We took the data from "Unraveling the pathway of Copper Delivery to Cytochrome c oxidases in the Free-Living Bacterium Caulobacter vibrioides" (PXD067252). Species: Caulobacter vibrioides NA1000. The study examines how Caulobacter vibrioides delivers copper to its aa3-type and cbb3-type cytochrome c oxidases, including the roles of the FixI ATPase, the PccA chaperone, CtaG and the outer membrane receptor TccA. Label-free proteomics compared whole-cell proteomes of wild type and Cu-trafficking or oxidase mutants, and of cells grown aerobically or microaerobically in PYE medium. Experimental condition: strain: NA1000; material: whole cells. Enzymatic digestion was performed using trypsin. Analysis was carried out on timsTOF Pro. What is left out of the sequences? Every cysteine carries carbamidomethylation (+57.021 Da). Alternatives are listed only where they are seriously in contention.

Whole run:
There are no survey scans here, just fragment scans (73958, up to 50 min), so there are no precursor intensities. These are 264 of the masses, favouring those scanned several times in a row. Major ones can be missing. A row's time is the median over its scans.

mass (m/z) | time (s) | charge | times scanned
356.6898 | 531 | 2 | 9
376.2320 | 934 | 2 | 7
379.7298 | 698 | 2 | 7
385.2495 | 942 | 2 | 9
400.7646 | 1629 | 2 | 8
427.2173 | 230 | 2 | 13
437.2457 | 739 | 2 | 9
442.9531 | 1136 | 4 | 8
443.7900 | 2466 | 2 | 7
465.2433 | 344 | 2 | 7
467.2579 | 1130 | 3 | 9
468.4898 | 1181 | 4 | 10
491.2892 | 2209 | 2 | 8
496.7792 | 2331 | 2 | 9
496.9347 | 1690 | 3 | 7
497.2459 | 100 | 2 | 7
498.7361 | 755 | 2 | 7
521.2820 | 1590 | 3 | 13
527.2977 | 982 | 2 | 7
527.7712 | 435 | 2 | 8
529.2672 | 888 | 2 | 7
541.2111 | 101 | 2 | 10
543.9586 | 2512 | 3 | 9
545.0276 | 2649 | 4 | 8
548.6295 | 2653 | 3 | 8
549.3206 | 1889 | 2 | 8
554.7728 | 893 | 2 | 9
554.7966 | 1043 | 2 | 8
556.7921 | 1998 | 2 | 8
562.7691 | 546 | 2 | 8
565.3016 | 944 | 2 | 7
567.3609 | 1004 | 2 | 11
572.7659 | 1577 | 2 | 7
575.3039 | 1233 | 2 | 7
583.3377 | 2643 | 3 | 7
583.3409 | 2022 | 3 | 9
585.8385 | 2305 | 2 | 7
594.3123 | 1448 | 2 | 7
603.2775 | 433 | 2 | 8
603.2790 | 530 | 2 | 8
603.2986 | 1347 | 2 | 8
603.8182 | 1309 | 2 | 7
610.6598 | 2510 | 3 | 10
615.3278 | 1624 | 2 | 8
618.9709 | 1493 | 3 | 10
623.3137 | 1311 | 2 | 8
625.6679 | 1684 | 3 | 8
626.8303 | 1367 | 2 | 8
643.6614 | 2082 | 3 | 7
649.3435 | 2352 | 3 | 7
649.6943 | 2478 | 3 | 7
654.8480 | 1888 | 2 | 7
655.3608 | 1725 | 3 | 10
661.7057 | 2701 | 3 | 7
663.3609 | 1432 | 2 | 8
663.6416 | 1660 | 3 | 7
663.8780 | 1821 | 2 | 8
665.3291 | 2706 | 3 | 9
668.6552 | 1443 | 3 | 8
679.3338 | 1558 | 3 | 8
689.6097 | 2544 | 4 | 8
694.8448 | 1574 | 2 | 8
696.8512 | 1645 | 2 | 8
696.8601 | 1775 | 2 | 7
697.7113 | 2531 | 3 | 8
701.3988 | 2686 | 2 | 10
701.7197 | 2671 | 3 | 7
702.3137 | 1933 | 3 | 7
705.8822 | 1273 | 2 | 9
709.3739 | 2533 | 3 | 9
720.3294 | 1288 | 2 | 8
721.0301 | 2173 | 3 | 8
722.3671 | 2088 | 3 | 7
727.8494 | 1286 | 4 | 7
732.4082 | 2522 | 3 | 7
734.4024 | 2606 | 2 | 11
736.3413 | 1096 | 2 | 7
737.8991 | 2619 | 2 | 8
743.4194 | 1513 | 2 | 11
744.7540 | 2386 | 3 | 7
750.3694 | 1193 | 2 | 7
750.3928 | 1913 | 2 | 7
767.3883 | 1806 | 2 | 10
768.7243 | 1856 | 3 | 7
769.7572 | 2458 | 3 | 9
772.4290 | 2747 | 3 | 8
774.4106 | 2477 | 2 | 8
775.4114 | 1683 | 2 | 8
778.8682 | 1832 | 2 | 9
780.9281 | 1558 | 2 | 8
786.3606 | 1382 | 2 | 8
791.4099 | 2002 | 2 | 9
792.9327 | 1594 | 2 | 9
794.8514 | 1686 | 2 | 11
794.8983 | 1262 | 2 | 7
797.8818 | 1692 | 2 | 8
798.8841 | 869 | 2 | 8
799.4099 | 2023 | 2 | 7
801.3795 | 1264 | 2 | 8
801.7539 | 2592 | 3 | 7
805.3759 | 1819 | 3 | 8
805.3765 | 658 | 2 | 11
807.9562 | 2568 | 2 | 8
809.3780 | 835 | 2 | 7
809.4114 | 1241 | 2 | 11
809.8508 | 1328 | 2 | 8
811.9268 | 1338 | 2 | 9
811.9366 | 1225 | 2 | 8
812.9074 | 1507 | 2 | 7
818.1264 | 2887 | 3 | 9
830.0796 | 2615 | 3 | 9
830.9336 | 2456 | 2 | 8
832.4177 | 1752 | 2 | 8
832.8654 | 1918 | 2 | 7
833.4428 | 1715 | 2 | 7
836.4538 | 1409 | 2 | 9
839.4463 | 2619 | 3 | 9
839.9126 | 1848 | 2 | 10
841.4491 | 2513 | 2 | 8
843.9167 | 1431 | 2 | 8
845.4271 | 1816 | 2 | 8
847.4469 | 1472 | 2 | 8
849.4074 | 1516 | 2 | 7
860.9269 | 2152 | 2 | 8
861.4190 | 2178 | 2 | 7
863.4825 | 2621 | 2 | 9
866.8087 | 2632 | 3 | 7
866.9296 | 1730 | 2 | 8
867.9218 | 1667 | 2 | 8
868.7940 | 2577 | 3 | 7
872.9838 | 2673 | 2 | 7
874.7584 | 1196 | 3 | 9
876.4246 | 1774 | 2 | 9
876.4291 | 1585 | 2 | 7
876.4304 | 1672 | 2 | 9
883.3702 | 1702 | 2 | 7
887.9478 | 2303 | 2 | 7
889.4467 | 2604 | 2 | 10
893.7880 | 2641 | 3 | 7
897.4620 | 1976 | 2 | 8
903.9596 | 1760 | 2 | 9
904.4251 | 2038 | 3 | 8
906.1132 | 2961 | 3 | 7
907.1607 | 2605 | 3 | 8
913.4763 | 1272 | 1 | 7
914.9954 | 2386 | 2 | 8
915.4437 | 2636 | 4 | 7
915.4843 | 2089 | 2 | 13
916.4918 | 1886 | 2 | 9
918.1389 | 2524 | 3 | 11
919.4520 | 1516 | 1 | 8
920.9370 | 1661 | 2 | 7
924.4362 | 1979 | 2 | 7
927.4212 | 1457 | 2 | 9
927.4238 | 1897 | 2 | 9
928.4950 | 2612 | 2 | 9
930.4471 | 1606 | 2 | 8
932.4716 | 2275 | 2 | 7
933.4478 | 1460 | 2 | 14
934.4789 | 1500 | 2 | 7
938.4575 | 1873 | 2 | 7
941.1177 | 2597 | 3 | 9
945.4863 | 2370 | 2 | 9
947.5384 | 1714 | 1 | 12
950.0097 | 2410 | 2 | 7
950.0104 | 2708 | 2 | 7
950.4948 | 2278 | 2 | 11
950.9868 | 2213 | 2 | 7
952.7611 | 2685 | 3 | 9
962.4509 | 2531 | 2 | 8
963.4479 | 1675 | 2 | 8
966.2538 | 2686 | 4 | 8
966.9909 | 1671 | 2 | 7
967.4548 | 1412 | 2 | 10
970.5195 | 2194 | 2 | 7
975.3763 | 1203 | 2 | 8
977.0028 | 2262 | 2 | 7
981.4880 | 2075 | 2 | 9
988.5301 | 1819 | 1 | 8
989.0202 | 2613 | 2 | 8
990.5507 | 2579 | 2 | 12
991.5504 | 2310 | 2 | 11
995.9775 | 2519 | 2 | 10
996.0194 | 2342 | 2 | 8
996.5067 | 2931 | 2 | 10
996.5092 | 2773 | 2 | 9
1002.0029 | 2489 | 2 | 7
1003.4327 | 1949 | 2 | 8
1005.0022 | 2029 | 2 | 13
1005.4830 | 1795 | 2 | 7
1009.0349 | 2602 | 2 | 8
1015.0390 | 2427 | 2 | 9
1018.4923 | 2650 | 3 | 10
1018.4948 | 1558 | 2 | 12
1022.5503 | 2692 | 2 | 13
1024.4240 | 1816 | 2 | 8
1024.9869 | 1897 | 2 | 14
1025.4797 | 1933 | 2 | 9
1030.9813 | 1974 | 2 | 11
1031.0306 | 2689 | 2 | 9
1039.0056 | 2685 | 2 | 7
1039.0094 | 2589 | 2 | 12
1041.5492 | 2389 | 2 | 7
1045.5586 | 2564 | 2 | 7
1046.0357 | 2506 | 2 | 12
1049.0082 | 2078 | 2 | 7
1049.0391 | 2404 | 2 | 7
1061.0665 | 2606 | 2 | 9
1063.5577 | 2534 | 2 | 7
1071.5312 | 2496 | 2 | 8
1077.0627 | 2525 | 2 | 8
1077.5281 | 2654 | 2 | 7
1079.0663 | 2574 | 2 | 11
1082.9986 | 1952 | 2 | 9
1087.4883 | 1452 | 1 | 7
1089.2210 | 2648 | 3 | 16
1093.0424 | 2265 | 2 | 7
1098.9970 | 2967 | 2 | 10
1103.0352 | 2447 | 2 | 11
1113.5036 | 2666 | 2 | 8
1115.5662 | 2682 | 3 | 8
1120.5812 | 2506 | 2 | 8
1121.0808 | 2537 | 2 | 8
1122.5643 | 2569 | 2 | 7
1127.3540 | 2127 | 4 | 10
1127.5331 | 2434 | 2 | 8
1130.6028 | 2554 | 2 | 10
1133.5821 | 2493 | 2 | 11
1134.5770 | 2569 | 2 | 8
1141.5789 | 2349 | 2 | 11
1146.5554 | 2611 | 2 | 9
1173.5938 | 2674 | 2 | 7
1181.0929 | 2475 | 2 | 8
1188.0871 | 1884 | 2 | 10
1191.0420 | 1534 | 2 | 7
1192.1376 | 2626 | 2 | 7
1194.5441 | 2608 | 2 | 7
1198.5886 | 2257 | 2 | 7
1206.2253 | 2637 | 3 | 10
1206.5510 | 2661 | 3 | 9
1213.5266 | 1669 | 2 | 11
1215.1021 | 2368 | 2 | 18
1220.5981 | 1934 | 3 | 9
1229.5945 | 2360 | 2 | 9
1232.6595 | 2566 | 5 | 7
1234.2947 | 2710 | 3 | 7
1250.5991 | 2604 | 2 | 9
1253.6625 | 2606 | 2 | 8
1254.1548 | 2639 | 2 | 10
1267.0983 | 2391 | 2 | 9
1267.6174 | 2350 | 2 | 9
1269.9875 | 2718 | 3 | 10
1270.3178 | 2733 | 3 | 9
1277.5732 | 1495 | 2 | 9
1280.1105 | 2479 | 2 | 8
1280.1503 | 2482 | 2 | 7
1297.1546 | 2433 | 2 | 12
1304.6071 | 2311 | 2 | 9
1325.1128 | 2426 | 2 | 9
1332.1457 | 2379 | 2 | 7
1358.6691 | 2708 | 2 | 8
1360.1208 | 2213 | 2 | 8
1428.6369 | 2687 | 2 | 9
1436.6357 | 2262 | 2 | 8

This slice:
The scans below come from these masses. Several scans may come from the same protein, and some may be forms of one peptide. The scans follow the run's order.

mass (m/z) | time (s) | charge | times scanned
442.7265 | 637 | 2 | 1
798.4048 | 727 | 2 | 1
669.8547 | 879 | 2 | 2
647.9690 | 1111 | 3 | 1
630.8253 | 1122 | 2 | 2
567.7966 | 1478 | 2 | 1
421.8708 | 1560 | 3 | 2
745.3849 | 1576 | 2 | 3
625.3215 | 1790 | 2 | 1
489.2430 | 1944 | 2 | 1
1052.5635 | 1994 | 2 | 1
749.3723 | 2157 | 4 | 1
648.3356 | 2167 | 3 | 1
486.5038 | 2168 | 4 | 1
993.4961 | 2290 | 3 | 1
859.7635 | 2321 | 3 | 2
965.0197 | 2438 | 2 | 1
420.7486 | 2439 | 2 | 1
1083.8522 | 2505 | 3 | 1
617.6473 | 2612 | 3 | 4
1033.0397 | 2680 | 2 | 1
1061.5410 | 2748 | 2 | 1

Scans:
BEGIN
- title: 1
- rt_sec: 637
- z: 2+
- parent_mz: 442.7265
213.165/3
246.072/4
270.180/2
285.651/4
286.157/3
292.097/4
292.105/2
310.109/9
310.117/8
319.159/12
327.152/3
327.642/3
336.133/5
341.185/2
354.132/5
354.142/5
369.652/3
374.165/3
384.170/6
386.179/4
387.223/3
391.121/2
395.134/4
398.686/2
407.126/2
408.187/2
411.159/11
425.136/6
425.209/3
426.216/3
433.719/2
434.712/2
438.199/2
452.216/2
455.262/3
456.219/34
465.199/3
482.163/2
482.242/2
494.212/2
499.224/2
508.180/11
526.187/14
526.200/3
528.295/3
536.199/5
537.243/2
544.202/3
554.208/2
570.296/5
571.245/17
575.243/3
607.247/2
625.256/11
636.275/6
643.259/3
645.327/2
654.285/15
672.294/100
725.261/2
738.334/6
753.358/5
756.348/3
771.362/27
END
Annotation:
310.117,int. DHG
319.159,y_3
327.642,y_6-H2O 2+
354.142,int. TDH
386.179,y_7 2+
411.159,int. TDHG
433.719,p-H2O 2+
456.219,y_4
571.245,y_5
654.285,y_6-H2O
672.294,y_6
738.334,b_7
753.358,y_7-H2O
771.362,y_7
Best match: LVTDHGDK
Posterior probability: 99%

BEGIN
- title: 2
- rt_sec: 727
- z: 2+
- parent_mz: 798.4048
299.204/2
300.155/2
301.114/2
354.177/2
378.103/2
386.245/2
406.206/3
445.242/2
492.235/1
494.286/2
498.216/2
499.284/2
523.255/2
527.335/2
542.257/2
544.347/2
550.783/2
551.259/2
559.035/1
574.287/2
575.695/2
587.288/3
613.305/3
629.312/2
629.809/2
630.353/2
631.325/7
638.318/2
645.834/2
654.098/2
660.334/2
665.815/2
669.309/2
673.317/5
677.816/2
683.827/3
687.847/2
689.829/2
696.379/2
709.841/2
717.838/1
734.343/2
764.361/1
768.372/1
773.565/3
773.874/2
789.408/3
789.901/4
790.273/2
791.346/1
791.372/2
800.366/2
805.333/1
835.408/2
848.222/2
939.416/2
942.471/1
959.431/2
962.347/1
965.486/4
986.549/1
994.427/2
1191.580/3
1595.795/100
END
Annotation:
299.204,b_3
386.245,b_4
406.206,y_4
523.255,b_10-NH3 2+
587.288,b_11-NH3 2+
631.325,y_6
669.309,y_13-NH3 2+
677.816,y_13 2+
768.372,y_7
789.408,p-H2O 2+
789.901,p-NH3 2+
965.486,b_9
1595.795,p
Best match: IKGSQGEQHPQGAMK
Posterior probability: 90%

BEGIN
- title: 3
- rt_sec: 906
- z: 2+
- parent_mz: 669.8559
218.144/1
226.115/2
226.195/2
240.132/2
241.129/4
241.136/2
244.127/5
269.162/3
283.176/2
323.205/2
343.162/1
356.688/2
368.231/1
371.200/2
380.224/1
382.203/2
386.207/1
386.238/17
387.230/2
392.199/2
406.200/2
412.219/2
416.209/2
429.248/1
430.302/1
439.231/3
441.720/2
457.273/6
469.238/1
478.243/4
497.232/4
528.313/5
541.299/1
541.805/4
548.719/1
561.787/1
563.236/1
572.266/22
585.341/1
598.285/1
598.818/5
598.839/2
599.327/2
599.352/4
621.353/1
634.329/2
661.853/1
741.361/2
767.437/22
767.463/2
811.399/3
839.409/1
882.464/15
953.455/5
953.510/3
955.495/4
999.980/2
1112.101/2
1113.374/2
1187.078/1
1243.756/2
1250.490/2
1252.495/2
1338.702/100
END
Annotation:
240.132,int. PAA
368.231,y_4-H2O
386.207,b_4
386.238,y_4
406.200,b_9 2+
412.219,int. KADP
439.231,b_5-H2O
441.720,b_10 2+
457.273,y_5
528.313,y_6
541.299,y_12 2+
572.266,b_6
598.818,y_13 2+
599.352,y_7
634.329,y_14 2+
767.437,y_9
811.399,b_9
882.464,y_10
953.455,b_11
953.510,y_11
1338.702,p
Best match: AADKADPAAAAPAAK
Posterior probability: 99%

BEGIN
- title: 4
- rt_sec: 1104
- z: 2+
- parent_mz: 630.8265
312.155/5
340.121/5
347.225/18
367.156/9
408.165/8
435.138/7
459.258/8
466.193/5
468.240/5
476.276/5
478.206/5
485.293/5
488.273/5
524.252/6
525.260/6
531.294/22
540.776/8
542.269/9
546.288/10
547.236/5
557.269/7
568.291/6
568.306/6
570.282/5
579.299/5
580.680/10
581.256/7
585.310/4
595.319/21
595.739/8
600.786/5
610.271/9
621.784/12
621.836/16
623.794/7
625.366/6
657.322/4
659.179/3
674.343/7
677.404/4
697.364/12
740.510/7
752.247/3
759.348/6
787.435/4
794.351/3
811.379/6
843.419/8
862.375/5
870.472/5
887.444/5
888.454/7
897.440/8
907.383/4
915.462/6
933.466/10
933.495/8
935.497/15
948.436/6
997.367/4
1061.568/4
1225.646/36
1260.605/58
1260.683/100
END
Annotation: no ion series assigned
Best match: no peptide assigned

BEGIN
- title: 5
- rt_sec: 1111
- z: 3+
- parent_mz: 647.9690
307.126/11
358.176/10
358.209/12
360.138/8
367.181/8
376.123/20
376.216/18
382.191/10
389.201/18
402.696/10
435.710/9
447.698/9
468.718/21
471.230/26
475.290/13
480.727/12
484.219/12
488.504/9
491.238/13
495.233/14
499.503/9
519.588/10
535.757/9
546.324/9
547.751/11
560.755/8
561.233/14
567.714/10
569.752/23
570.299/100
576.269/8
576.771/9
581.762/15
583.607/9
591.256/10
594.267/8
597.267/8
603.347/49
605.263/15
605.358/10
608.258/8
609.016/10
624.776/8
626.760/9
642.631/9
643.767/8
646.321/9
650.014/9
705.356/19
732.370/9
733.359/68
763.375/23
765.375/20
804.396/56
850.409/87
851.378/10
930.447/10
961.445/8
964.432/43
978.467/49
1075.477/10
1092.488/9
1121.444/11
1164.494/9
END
Annotation:
358.176,b_7-H2O 2+
358.209,y_3-H2O
367.181,b_7 2+
376.216,y_3
382.191,y_7 2+
402.696,b_8 2+
471.230,b_5
475.290,y_4
480.727,y_9-H2O 2+
546.324,y_5
560.755,y_10-H2O 2+
561.233,y_10-NH3 2+
569.752,y_10 2+
570.299,b_6
603.347,y_6
605.263,y_11 2+
733.359,b_7
763.375,y_7
804.396,b_8
850.409,y_8
961.445,y_9-NH3
964.432,b_9
978.467,y_9
1075.477,b_10-NH3
1092.488,b_10
Best match: ARDGAVYACQSCGAVQTK
Posterior probability: 99%

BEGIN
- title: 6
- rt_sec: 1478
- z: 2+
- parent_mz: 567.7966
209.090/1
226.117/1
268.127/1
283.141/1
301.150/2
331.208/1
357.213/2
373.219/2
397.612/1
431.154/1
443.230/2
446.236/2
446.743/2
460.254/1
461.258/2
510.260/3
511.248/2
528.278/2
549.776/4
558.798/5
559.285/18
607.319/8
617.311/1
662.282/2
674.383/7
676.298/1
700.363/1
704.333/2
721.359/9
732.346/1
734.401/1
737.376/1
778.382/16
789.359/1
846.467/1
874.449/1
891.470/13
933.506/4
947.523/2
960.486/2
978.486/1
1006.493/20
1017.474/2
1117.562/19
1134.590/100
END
Annotation:
226.117,b_2-H2O
331.208,y_3
357.213,b_3
443.230,y_4-NH3
446.236,y_8 2+
460.254,y_4
510.260,b_5-H2O
511.248,b_5-NH3
528.278,b_5
558.798,p-H2O 2+
559.285,p-NH3 2+
607.319,y_5
704.333,y_6-NH3
721.359,y_6
778.382,y_7
874.449,y_8-NH3
891.470,y_8
960.486,b_9
1006.493,y_9
1134.590,p
Best match: KDLGNFEVGR
Posterior probability: 99%

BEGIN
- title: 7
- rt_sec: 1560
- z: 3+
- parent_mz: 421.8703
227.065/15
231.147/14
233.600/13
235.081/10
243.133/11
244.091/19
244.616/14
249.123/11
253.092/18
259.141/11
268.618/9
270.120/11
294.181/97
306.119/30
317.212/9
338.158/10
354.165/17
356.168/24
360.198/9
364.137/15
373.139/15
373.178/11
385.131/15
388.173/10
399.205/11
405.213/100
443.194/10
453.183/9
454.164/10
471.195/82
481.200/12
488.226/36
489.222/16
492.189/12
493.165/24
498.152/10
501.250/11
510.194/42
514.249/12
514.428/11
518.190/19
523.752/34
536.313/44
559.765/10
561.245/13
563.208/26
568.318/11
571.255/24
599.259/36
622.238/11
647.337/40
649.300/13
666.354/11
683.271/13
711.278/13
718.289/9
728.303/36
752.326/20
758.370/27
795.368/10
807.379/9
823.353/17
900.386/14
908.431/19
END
Annotation:
243.133,int. EL
244.091,int. DQ
253.092,int. HD
294.181,y_2
338.158,b_3-H2O
356.168,b_3
405.213,y_3-H2O
453.183,b_4-H2O
471.195,b_4
510.194,int. HDQE
514.249,y_8-H2O 2+
536.313,y_4
599.259,b_5
647.337,y_5-H2O
711.278,b_6-NH3
728.303,b_6
908.431,y_7
Best match: FAHDQELEFK
Posterior probability: 99%

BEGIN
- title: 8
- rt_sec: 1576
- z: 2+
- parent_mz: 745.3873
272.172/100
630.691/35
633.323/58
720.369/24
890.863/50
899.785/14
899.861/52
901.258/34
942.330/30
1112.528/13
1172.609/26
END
Annotation:
272.172,y_2
633.323,b_6
1172.609,y_10
Best match: AFVVTDVNKEDPR
Posterior probability: 90%

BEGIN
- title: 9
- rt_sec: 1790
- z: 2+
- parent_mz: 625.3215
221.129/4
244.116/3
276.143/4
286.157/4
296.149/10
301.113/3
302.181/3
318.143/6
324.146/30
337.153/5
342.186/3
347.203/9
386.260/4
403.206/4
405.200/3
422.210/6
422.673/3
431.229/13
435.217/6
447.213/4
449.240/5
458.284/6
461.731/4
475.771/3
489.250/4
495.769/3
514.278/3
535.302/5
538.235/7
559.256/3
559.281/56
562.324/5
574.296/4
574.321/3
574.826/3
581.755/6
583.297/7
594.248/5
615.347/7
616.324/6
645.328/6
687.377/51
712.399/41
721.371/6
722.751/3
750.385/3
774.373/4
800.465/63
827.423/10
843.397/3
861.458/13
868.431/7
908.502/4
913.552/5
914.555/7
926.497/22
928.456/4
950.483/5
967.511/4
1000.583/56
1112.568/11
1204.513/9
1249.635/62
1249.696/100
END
Annotation:
296.149,a_2
324.146,b_2
405.200,b_3-H2O
538.235,b_4
615.347,y_5
616.324,p-H2O 2+
712.399,y_6
827.423,y_7
926.497,y_8
1112.568,y_9
1249.635,p
Best match: HWVDPTEPLR
Posterior probability: 99%
Likely co-fragmented peptide: TFSIIKPDATR (2+, m/z 624.85): y_3 347.203, b_4 449.240, y_5 559.281, b_5 562.324, y_6 687.377, y_7 800.465, y_8 913.552, y_9 1000.583

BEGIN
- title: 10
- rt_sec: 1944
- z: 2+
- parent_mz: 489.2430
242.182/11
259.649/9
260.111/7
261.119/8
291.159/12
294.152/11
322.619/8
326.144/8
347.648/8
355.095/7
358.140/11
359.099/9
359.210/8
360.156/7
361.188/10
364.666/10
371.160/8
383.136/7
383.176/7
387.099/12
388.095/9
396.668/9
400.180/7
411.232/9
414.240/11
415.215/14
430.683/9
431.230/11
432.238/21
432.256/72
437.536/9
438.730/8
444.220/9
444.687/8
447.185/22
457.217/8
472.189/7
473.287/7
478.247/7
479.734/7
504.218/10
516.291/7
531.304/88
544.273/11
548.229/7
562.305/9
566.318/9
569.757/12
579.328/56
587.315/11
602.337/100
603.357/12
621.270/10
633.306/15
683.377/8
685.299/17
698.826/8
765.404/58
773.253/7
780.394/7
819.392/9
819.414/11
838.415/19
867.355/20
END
Annotation:
358.140,b_3-H2O
415.215,y_3-NH3
431.230,int. PYAV
432.238,y_3
447.185,b_4
531.304,y_4
602.337,y_5
765.404,y_6
Best match: DPYAVWAR
Posterior probability: 95%

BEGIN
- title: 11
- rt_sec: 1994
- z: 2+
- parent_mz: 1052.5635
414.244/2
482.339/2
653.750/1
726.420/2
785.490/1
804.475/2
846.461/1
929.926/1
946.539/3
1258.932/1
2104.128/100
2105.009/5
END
Annotation:
414.244,y_4
482.339,b_5
726.420,y_8
804.475,b_8
946.539,b_10
2104.128,p
Best match: VLVAVNHAAAPYGDGALAAPAR
Posterior probability: 60%

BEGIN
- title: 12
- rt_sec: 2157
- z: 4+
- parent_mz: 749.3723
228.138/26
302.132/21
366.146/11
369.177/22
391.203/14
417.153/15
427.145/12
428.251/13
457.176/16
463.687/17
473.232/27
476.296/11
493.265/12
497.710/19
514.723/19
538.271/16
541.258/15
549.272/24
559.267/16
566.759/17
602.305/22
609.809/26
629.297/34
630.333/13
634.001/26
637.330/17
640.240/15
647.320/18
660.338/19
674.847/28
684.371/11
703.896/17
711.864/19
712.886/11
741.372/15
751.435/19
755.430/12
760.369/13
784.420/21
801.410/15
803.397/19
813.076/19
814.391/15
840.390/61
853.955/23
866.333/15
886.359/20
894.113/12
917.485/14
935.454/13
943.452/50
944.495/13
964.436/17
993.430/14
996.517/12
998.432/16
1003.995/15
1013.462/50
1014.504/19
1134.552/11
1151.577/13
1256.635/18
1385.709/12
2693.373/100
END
Annotation:
302.132,b_3
391.203,y_7-H2O 2+
476.296,int. IKPH
541.258,b_6-H2O
549.272,y_11-H2O 2+
559.267,b_6
629.297,y_5
943.452,y_9
964.436,y_17 2+
1014.504,y_10
2693.373,y_25
Best match: DSVGSLAVIKPHEVNWM(ox)TAGSGITHSER
Posterior probability: 60%

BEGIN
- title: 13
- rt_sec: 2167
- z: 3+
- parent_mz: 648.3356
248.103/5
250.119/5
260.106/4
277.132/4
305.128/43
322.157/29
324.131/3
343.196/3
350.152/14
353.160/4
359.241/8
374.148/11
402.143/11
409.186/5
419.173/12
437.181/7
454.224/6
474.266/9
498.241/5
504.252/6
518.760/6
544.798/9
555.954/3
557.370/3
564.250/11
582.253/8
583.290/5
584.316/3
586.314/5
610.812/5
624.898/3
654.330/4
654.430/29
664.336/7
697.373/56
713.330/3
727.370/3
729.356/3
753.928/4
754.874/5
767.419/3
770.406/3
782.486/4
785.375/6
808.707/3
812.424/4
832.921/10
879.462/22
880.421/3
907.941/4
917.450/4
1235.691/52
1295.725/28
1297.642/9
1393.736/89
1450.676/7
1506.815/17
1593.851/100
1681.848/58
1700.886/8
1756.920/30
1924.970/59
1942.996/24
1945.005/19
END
Annotation:
322.157,a_2
350.152,b_2
359.241,y_3
409.186,a_3
419.173,b_3-H2O
437.181,b_3
474.266,y_4
544.798,y_9 2+
586.314,y_15 3+
697.373,y_12 2+
1393.736,y_12
1506.815,y_13
1593.851,y_14
1756.920,y_15
1942.996,p
Best match: WYSIPAHRPFVDDLAR
Posterior probability: 90%

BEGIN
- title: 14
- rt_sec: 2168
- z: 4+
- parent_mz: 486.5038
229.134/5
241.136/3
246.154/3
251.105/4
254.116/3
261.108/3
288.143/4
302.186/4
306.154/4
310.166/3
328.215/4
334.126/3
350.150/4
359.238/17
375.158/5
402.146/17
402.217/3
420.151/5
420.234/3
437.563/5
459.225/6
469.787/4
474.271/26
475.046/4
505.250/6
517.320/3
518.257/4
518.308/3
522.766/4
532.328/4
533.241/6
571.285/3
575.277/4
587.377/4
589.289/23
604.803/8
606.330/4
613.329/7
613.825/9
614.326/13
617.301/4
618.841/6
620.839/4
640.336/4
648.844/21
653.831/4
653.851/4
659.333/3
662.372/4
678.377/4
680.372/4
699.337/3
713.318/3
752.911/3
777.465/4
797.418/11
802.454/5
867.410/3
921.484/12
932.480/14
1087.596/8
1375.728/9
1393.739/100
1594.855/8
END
The same neutral mass as scan 13, at another charge and at about the same time. Shared peaks include scan 13's b_2, y_3, y_4 and y_12.
Annotation:
229.134,y_2-NH3
246.154,y_2
306.154,int. PAH
350.150,b_2
359.238,y_3
459.225,int. PFVD
474.271,y_4
571.285,y_5-H2O
589.289,y_5
604.803,y_10-NH3 2+
613.329,y_10 2+
613.825,y_10 2+ 13C
614.326,y_10 2+ 13C2
640.336,y_11-NH3 2+
648.844,y_11 2+
797.418,y_14 2+
932.480,y_8
1375.728,y_12-H2O
1393.739,y_12
Best match: WYSIPAHRPFVDDLAR
Posterior probability: 99%

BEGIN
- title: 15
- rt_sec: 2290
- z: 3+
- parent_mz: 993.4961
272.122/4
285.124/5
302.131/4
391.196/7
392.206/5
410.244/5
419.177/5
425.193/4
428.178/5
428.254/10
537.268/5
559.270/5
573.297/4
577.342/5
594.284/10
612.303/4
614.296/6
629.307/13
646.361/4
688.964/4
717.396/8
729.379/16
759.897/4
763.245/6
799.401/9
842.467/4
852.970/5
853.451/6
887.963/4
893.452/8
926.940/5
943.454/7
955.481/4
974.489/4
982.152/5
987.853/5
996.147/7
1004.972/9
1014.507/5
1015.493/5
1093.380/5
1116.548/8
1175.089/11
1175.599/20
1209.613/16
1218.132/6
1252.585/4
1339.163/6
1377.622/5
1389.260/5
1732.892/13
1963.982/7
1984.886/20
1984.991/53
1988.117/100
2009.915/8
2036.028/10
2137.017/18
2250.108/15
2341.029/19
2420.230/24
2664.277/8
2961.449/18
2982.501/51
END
Annotation:
302.131,b_3
391.196,y_3
419.177,int. WMT
428.178,b_5-H2O
559.270,b_6
612.303,b_7-H2O
629.307,y_5
729.379,b_8
799.401,y_7
842.467,b_9
943.454,y_9
974.489,b_18-NH3 2+
1004.972,y_18 2+
1014.507,y_10
1116.548,y_20-H2O 2+
1175.089,y_21 2+
1175.599,b_23 2+
1339.163,y_25 2+
1732.892,b_16
2036.028,b_19
2137.017,y_19
2250.108,y_20
2420.230,y_22
Best match: DSVGSLAVIKPHEVNWMTAGSGITHSER
Posterior probability: 90%

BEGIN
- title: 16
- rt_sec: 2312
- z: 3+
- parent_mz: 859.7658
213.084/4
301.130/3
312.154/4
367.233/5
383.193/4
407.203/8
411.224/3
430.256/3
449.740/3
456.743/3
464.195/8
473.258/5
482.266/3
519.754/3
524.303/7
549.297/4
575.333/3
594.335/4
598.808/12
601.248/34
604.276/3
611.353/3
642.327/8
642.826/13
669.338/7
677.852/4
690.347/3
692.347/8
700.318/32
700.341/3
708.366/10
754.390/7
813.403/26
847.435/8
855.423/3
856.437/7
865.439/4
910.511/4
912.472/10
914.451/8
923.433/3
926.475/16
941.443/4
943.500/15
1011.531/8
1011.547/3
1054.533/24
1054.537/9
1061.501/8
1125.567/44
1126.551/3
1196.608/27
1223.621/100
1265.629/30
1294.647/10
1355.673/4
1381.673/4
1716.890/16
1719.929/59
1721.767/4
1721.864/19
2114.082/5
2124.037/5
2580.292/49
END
Annotation:
301.130,y_4 2+
312.154,int. PDV
367.233,b_4-H2O
383.193,int. APDV
407.203,y_6 2+
411.224,int. PDVV
456.743,y_7 2+
464.195,y_3
575.333,b_6-H2O
598.808,b_12 2+
601.248,y_4
642.327,b_13 2+
669.338,b_14-NH3 2+
677.852,b_14 2+
690.347,b_7-H2O
700.318,y_5
708.366,b_7
813.403,y_6
855.423,b_8
912.472,y_7
926.475,b_9
1011.547,y_8
1054.533,b_10
1061.501,y_19 2+
1125.567,b_11
1126.551,y_9
1196.608,b_12
1223.621,y_10
1265.629,b_13-H2O
1294.647,y_11
1381.673,y_12
2114.082,b_21
Best match: IGLTAHDFAQAASAPDVVLVHCER
Posterior probability: 99%

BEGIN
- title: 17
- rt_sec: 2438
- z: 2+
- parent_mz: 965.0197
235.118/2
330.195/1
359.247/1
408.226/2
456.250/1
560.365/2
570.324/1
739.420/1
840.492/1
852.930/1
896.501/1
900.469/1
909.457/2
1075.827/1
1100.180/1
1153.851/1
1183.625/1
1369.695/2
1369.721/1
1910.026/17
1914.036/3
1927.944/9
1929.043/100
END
Annotation:
235.118,b_2
330.195,b_3-H2O
560.365,b_5
840.492,y_8
896.501,y_17 2+
1183.625,y_11
1369.695,y_13
1929.043,p
Best match: HPLVLGEDEVPAAALLER
Posterior probability: 90%

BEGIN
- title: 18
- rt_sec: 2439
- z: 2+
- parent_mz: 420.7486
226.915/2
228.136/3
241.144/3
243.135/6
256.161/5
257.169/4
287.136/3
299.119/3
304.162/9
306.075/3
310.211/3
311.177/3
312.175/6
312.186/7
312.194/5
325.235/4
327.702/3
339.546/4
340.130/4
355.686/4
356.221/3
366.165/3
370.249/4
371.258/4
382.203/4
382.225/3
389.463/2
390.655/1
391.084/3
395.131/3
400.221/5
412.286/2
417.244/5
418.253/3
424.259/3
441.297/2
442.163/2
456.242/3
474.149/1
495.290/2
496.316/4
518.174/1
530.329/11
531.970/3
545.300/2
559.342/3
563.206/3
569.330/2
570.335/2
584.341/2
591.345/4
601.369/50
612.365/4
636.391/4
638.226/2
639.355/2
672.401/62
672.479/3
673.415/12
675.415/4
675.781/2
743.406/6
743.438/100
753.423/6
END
Annotation:
243.135,int. LE
287.136,y_2-NH3
304.162,y_2
311.177,b_4
327.702,y_6-H2O 2+
356.221,int. LLE
400.221,y_3-NH3
417.244,y_3
424.259,b_5
530.329,y_4
584.341,y_5-NH3
601.369,y_5
672.401,y_6
743.438,y_7
Best match: PAAALLER
Posterior probability: 99%

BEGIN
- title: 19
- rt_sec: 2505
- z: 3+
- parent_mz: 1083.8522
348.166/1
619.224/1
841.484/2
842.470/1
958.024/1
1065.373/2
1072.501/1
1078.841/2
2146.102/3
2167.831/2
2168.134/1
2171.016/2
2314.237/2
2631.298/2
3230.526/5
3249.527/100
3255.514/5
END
Annotation:
619.224,b_5
841.484,y_9
1065.373,b_9
2168.134,y_21-NH3
2631.298,y_25
3249.527,p
Best match: WSGQCSACQSWNTLVEEVSAKPPGALSATK
Posterior probability: 60%

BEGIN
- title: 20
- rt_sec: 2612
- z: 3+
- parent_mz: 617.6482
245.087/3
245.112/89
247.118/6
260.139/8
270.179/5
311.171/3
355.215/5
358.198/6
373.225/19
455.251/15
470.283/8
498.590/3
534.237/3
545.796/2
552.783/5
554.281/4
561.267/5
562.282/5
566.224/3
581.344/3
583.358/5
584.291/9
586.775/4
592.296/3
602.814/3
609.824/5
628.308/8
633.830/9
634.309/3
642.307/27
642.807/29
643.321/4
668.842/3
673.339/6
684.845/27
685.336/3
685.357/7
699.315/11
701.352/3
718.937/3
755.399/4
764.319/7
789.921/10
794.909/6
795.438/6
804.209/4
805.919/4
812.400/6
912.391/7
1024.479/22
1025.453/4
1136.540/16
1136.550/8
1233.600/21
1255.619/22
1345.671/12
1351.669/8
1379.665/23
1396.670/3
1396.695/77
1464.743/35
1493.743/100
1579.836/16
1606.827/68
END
Annotation:
245.112,y_2
260.139,b_2
355.215,b_3-H2O
358.198,y_3
373.225,b_3
455.251,y_4
470.283,b_4
633.830,y_11 2+
642.307,b_11 2+
642.807,b_11 2+ 13C
794.909,b_14-H2O 2+
1136.540,b_10
1379.665,b_12-NH3
1396.695,b_12
1493.743,b_13
1606.827,b_14
Best match: MKLPDLDHGEFIPLPE
Posterior probability: 99%

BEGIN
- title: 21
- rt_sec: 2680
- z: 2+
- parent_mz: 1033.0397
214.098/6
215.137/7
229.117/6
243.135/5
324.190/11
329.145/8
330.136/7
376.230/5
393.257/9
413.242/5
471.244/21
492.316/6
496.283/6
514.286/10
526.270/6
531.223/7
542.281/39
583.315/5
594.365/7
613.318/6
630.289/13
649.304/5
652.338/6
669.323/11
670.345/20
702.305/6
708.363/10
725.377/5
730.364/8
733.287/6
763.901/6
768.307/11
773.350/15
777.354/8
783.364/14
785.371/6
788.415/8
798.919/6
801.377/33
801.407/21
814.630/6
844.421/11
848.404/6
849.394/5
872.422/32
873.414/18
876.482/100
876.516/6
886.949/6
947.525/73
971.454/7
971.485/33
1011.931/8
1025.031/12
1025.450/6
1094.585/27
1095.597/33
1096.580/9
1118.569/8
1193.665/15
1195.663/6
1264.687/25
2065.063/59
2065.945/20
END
Annotation:
215.137,a_2
229.117,int. VE
243.135,b_2
324.190,b_3-H2O
329.145,int. EAQ
376.230,y_3-NH3
393.257,y_3
413.242,int. LVEA
471.244,b_4
492.316,y_4
514.286,a_5
542.281,b_5
652.338,b_6-H2O
670.345,b_6
783.364,b_7-H2O
801.377,b_7
844.421,a_8
872.422,b_8
876.482,y_8
947.525,y_9
971.485,b_9
1094.585,y_10
1095.597,y_10 13C
1118.569,b_10
1193.665,y_11
1264.687,y_12
2065.063,p
Best match: ELVEAQMAVFAPGETVVFK
Posterior probability: 99%

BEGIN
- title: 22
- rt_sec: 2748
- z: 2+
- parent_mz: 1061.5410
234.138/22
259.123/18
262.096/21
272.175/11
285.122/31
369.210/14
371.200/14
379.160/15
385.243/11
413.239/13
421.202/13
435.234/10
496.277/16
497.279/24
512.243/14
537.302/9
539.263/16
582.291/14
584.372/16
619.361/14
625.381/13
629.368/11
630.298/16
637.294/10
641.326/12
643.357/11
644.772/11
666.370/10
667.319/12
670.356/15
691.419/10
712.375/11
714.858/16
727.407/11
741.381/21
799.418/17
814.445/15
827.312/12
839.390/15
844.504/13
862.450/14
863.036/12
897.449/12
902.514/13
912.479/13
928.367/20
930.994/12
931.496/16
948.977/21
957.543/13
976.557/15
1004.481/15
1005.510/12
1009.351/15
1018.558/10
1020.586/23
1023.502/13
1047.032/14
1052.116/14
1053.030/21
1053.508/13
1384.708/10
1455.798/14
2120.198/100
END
Annotation:
385.243,a_4
413.239,b_4
670.356,b_6
741.381,b_7
839.390,y_7
1005.510,y_9-H2O
1023.502,y_9
1053.030,p-NH3 2+
1384.708,b_14
Best match: LLGEWAAGLMGLATAEEYAR
Posterior probability: 90%

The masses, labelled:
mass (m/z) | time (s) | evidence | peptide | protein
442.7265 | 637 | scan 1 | LVTDHGDK | addB
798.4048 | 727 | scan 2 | IKGSQGEQHPQGAMK | addB
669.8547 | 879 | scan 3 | AADKADPAAAAPAAK | ABC transporter substrate-binding protein (A0A0H3C925)
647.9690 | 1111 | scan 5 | ARDGAVYACQSCGAVQTK | radA
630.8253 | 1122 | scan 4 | unlabelled | -
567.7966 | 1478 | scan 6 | KDLGNFEVGR | CC_3178
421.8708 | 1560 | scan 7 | FAHDQELEFK | DUF1476 domain-containing protein (A0A0H3CAW0)
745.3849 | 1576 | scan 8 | AFVVTDVNKEDPR | ATP-dependent helicase, dinG family (A0A0H3C881)
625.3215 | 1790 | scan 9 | HWVDPTEPLR | ATP-dependent helicase, dinG family (A0A0H3C881)
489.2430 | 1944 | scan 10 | DPYAVWAR | addB
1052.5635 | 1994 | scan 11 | VLVAVNHAAAPYGDGALAAPAR (uncertain) | addB, if the peptide is right
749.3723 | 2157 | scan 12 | DSVGSLAVIKPHEVNWM(ox)TAGSGITHSER (uncertain) | CC_3178, if the peptide is right
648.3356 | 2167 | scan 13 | WYSIPAHRPFVDDLAR | addB
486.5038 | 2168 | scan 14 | WYSIPAHRPFVDDLAR | addB
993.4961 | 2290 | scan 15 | DSVGSLAVIKPHEVNWMTAGSGITHSER | CC_3178
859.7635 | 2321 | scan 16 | IGLTAHDFAQAASAPDVVLVHCER | addB
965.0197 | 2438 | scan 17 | HPLVLGEDEVPAAALLER | addB
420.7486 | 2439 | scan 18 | PAAALLER | addB
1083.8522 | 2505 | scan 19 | WSGQCSACQSWNTLVEEVSAKPPGALSATK (uncertain) | radA, if the peptide is right
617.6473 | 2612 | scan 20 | MKLPDLDHGEFIPLPE | CC_3178
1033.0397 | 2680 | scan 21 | ELVEAQMAVFAPGETVVFK | CC_3178
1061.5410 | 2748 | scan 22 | LLGEWAAGLMGLATAEEYAR | DUF1476 domain-containing protein (A0A0H3CAW0)

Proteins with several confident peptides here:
- Scans 1, 2, 10, 13, 14, 16, 17 and 18: 7 peptides of ATP-dependent nuclease subunit B AddB (addB, A0A0H3CC48). These scans cover residues 15-30, 116-123, 264-278, 439-456, 633-656 and 731-738 of its 996 residues. Scan 11 may belong here too.
- Scans 6, 15, 20 and 21: 4 peptides of Pirin-like protein CC_3178 (CC_3178, P58114). These scans cover residues 11-20, 77-104, 211-229 and 273-288 of its 288 residues. Scan 12 may belong here too.
- Scans 7 and 22: 2 peptides of DUF1476 domain-containing protein (CCNA_02575, A0A0H3CAW0). These scans cover residues 15-24 and 32-51 of its 104 residues.
- Scans 8 and 9: 2 peptides of ATP-dependent helicase, dinG family (CCNA_02118, A0A0H3C881). These scans cover residues 463-472 and 531-543 of its 727 residues.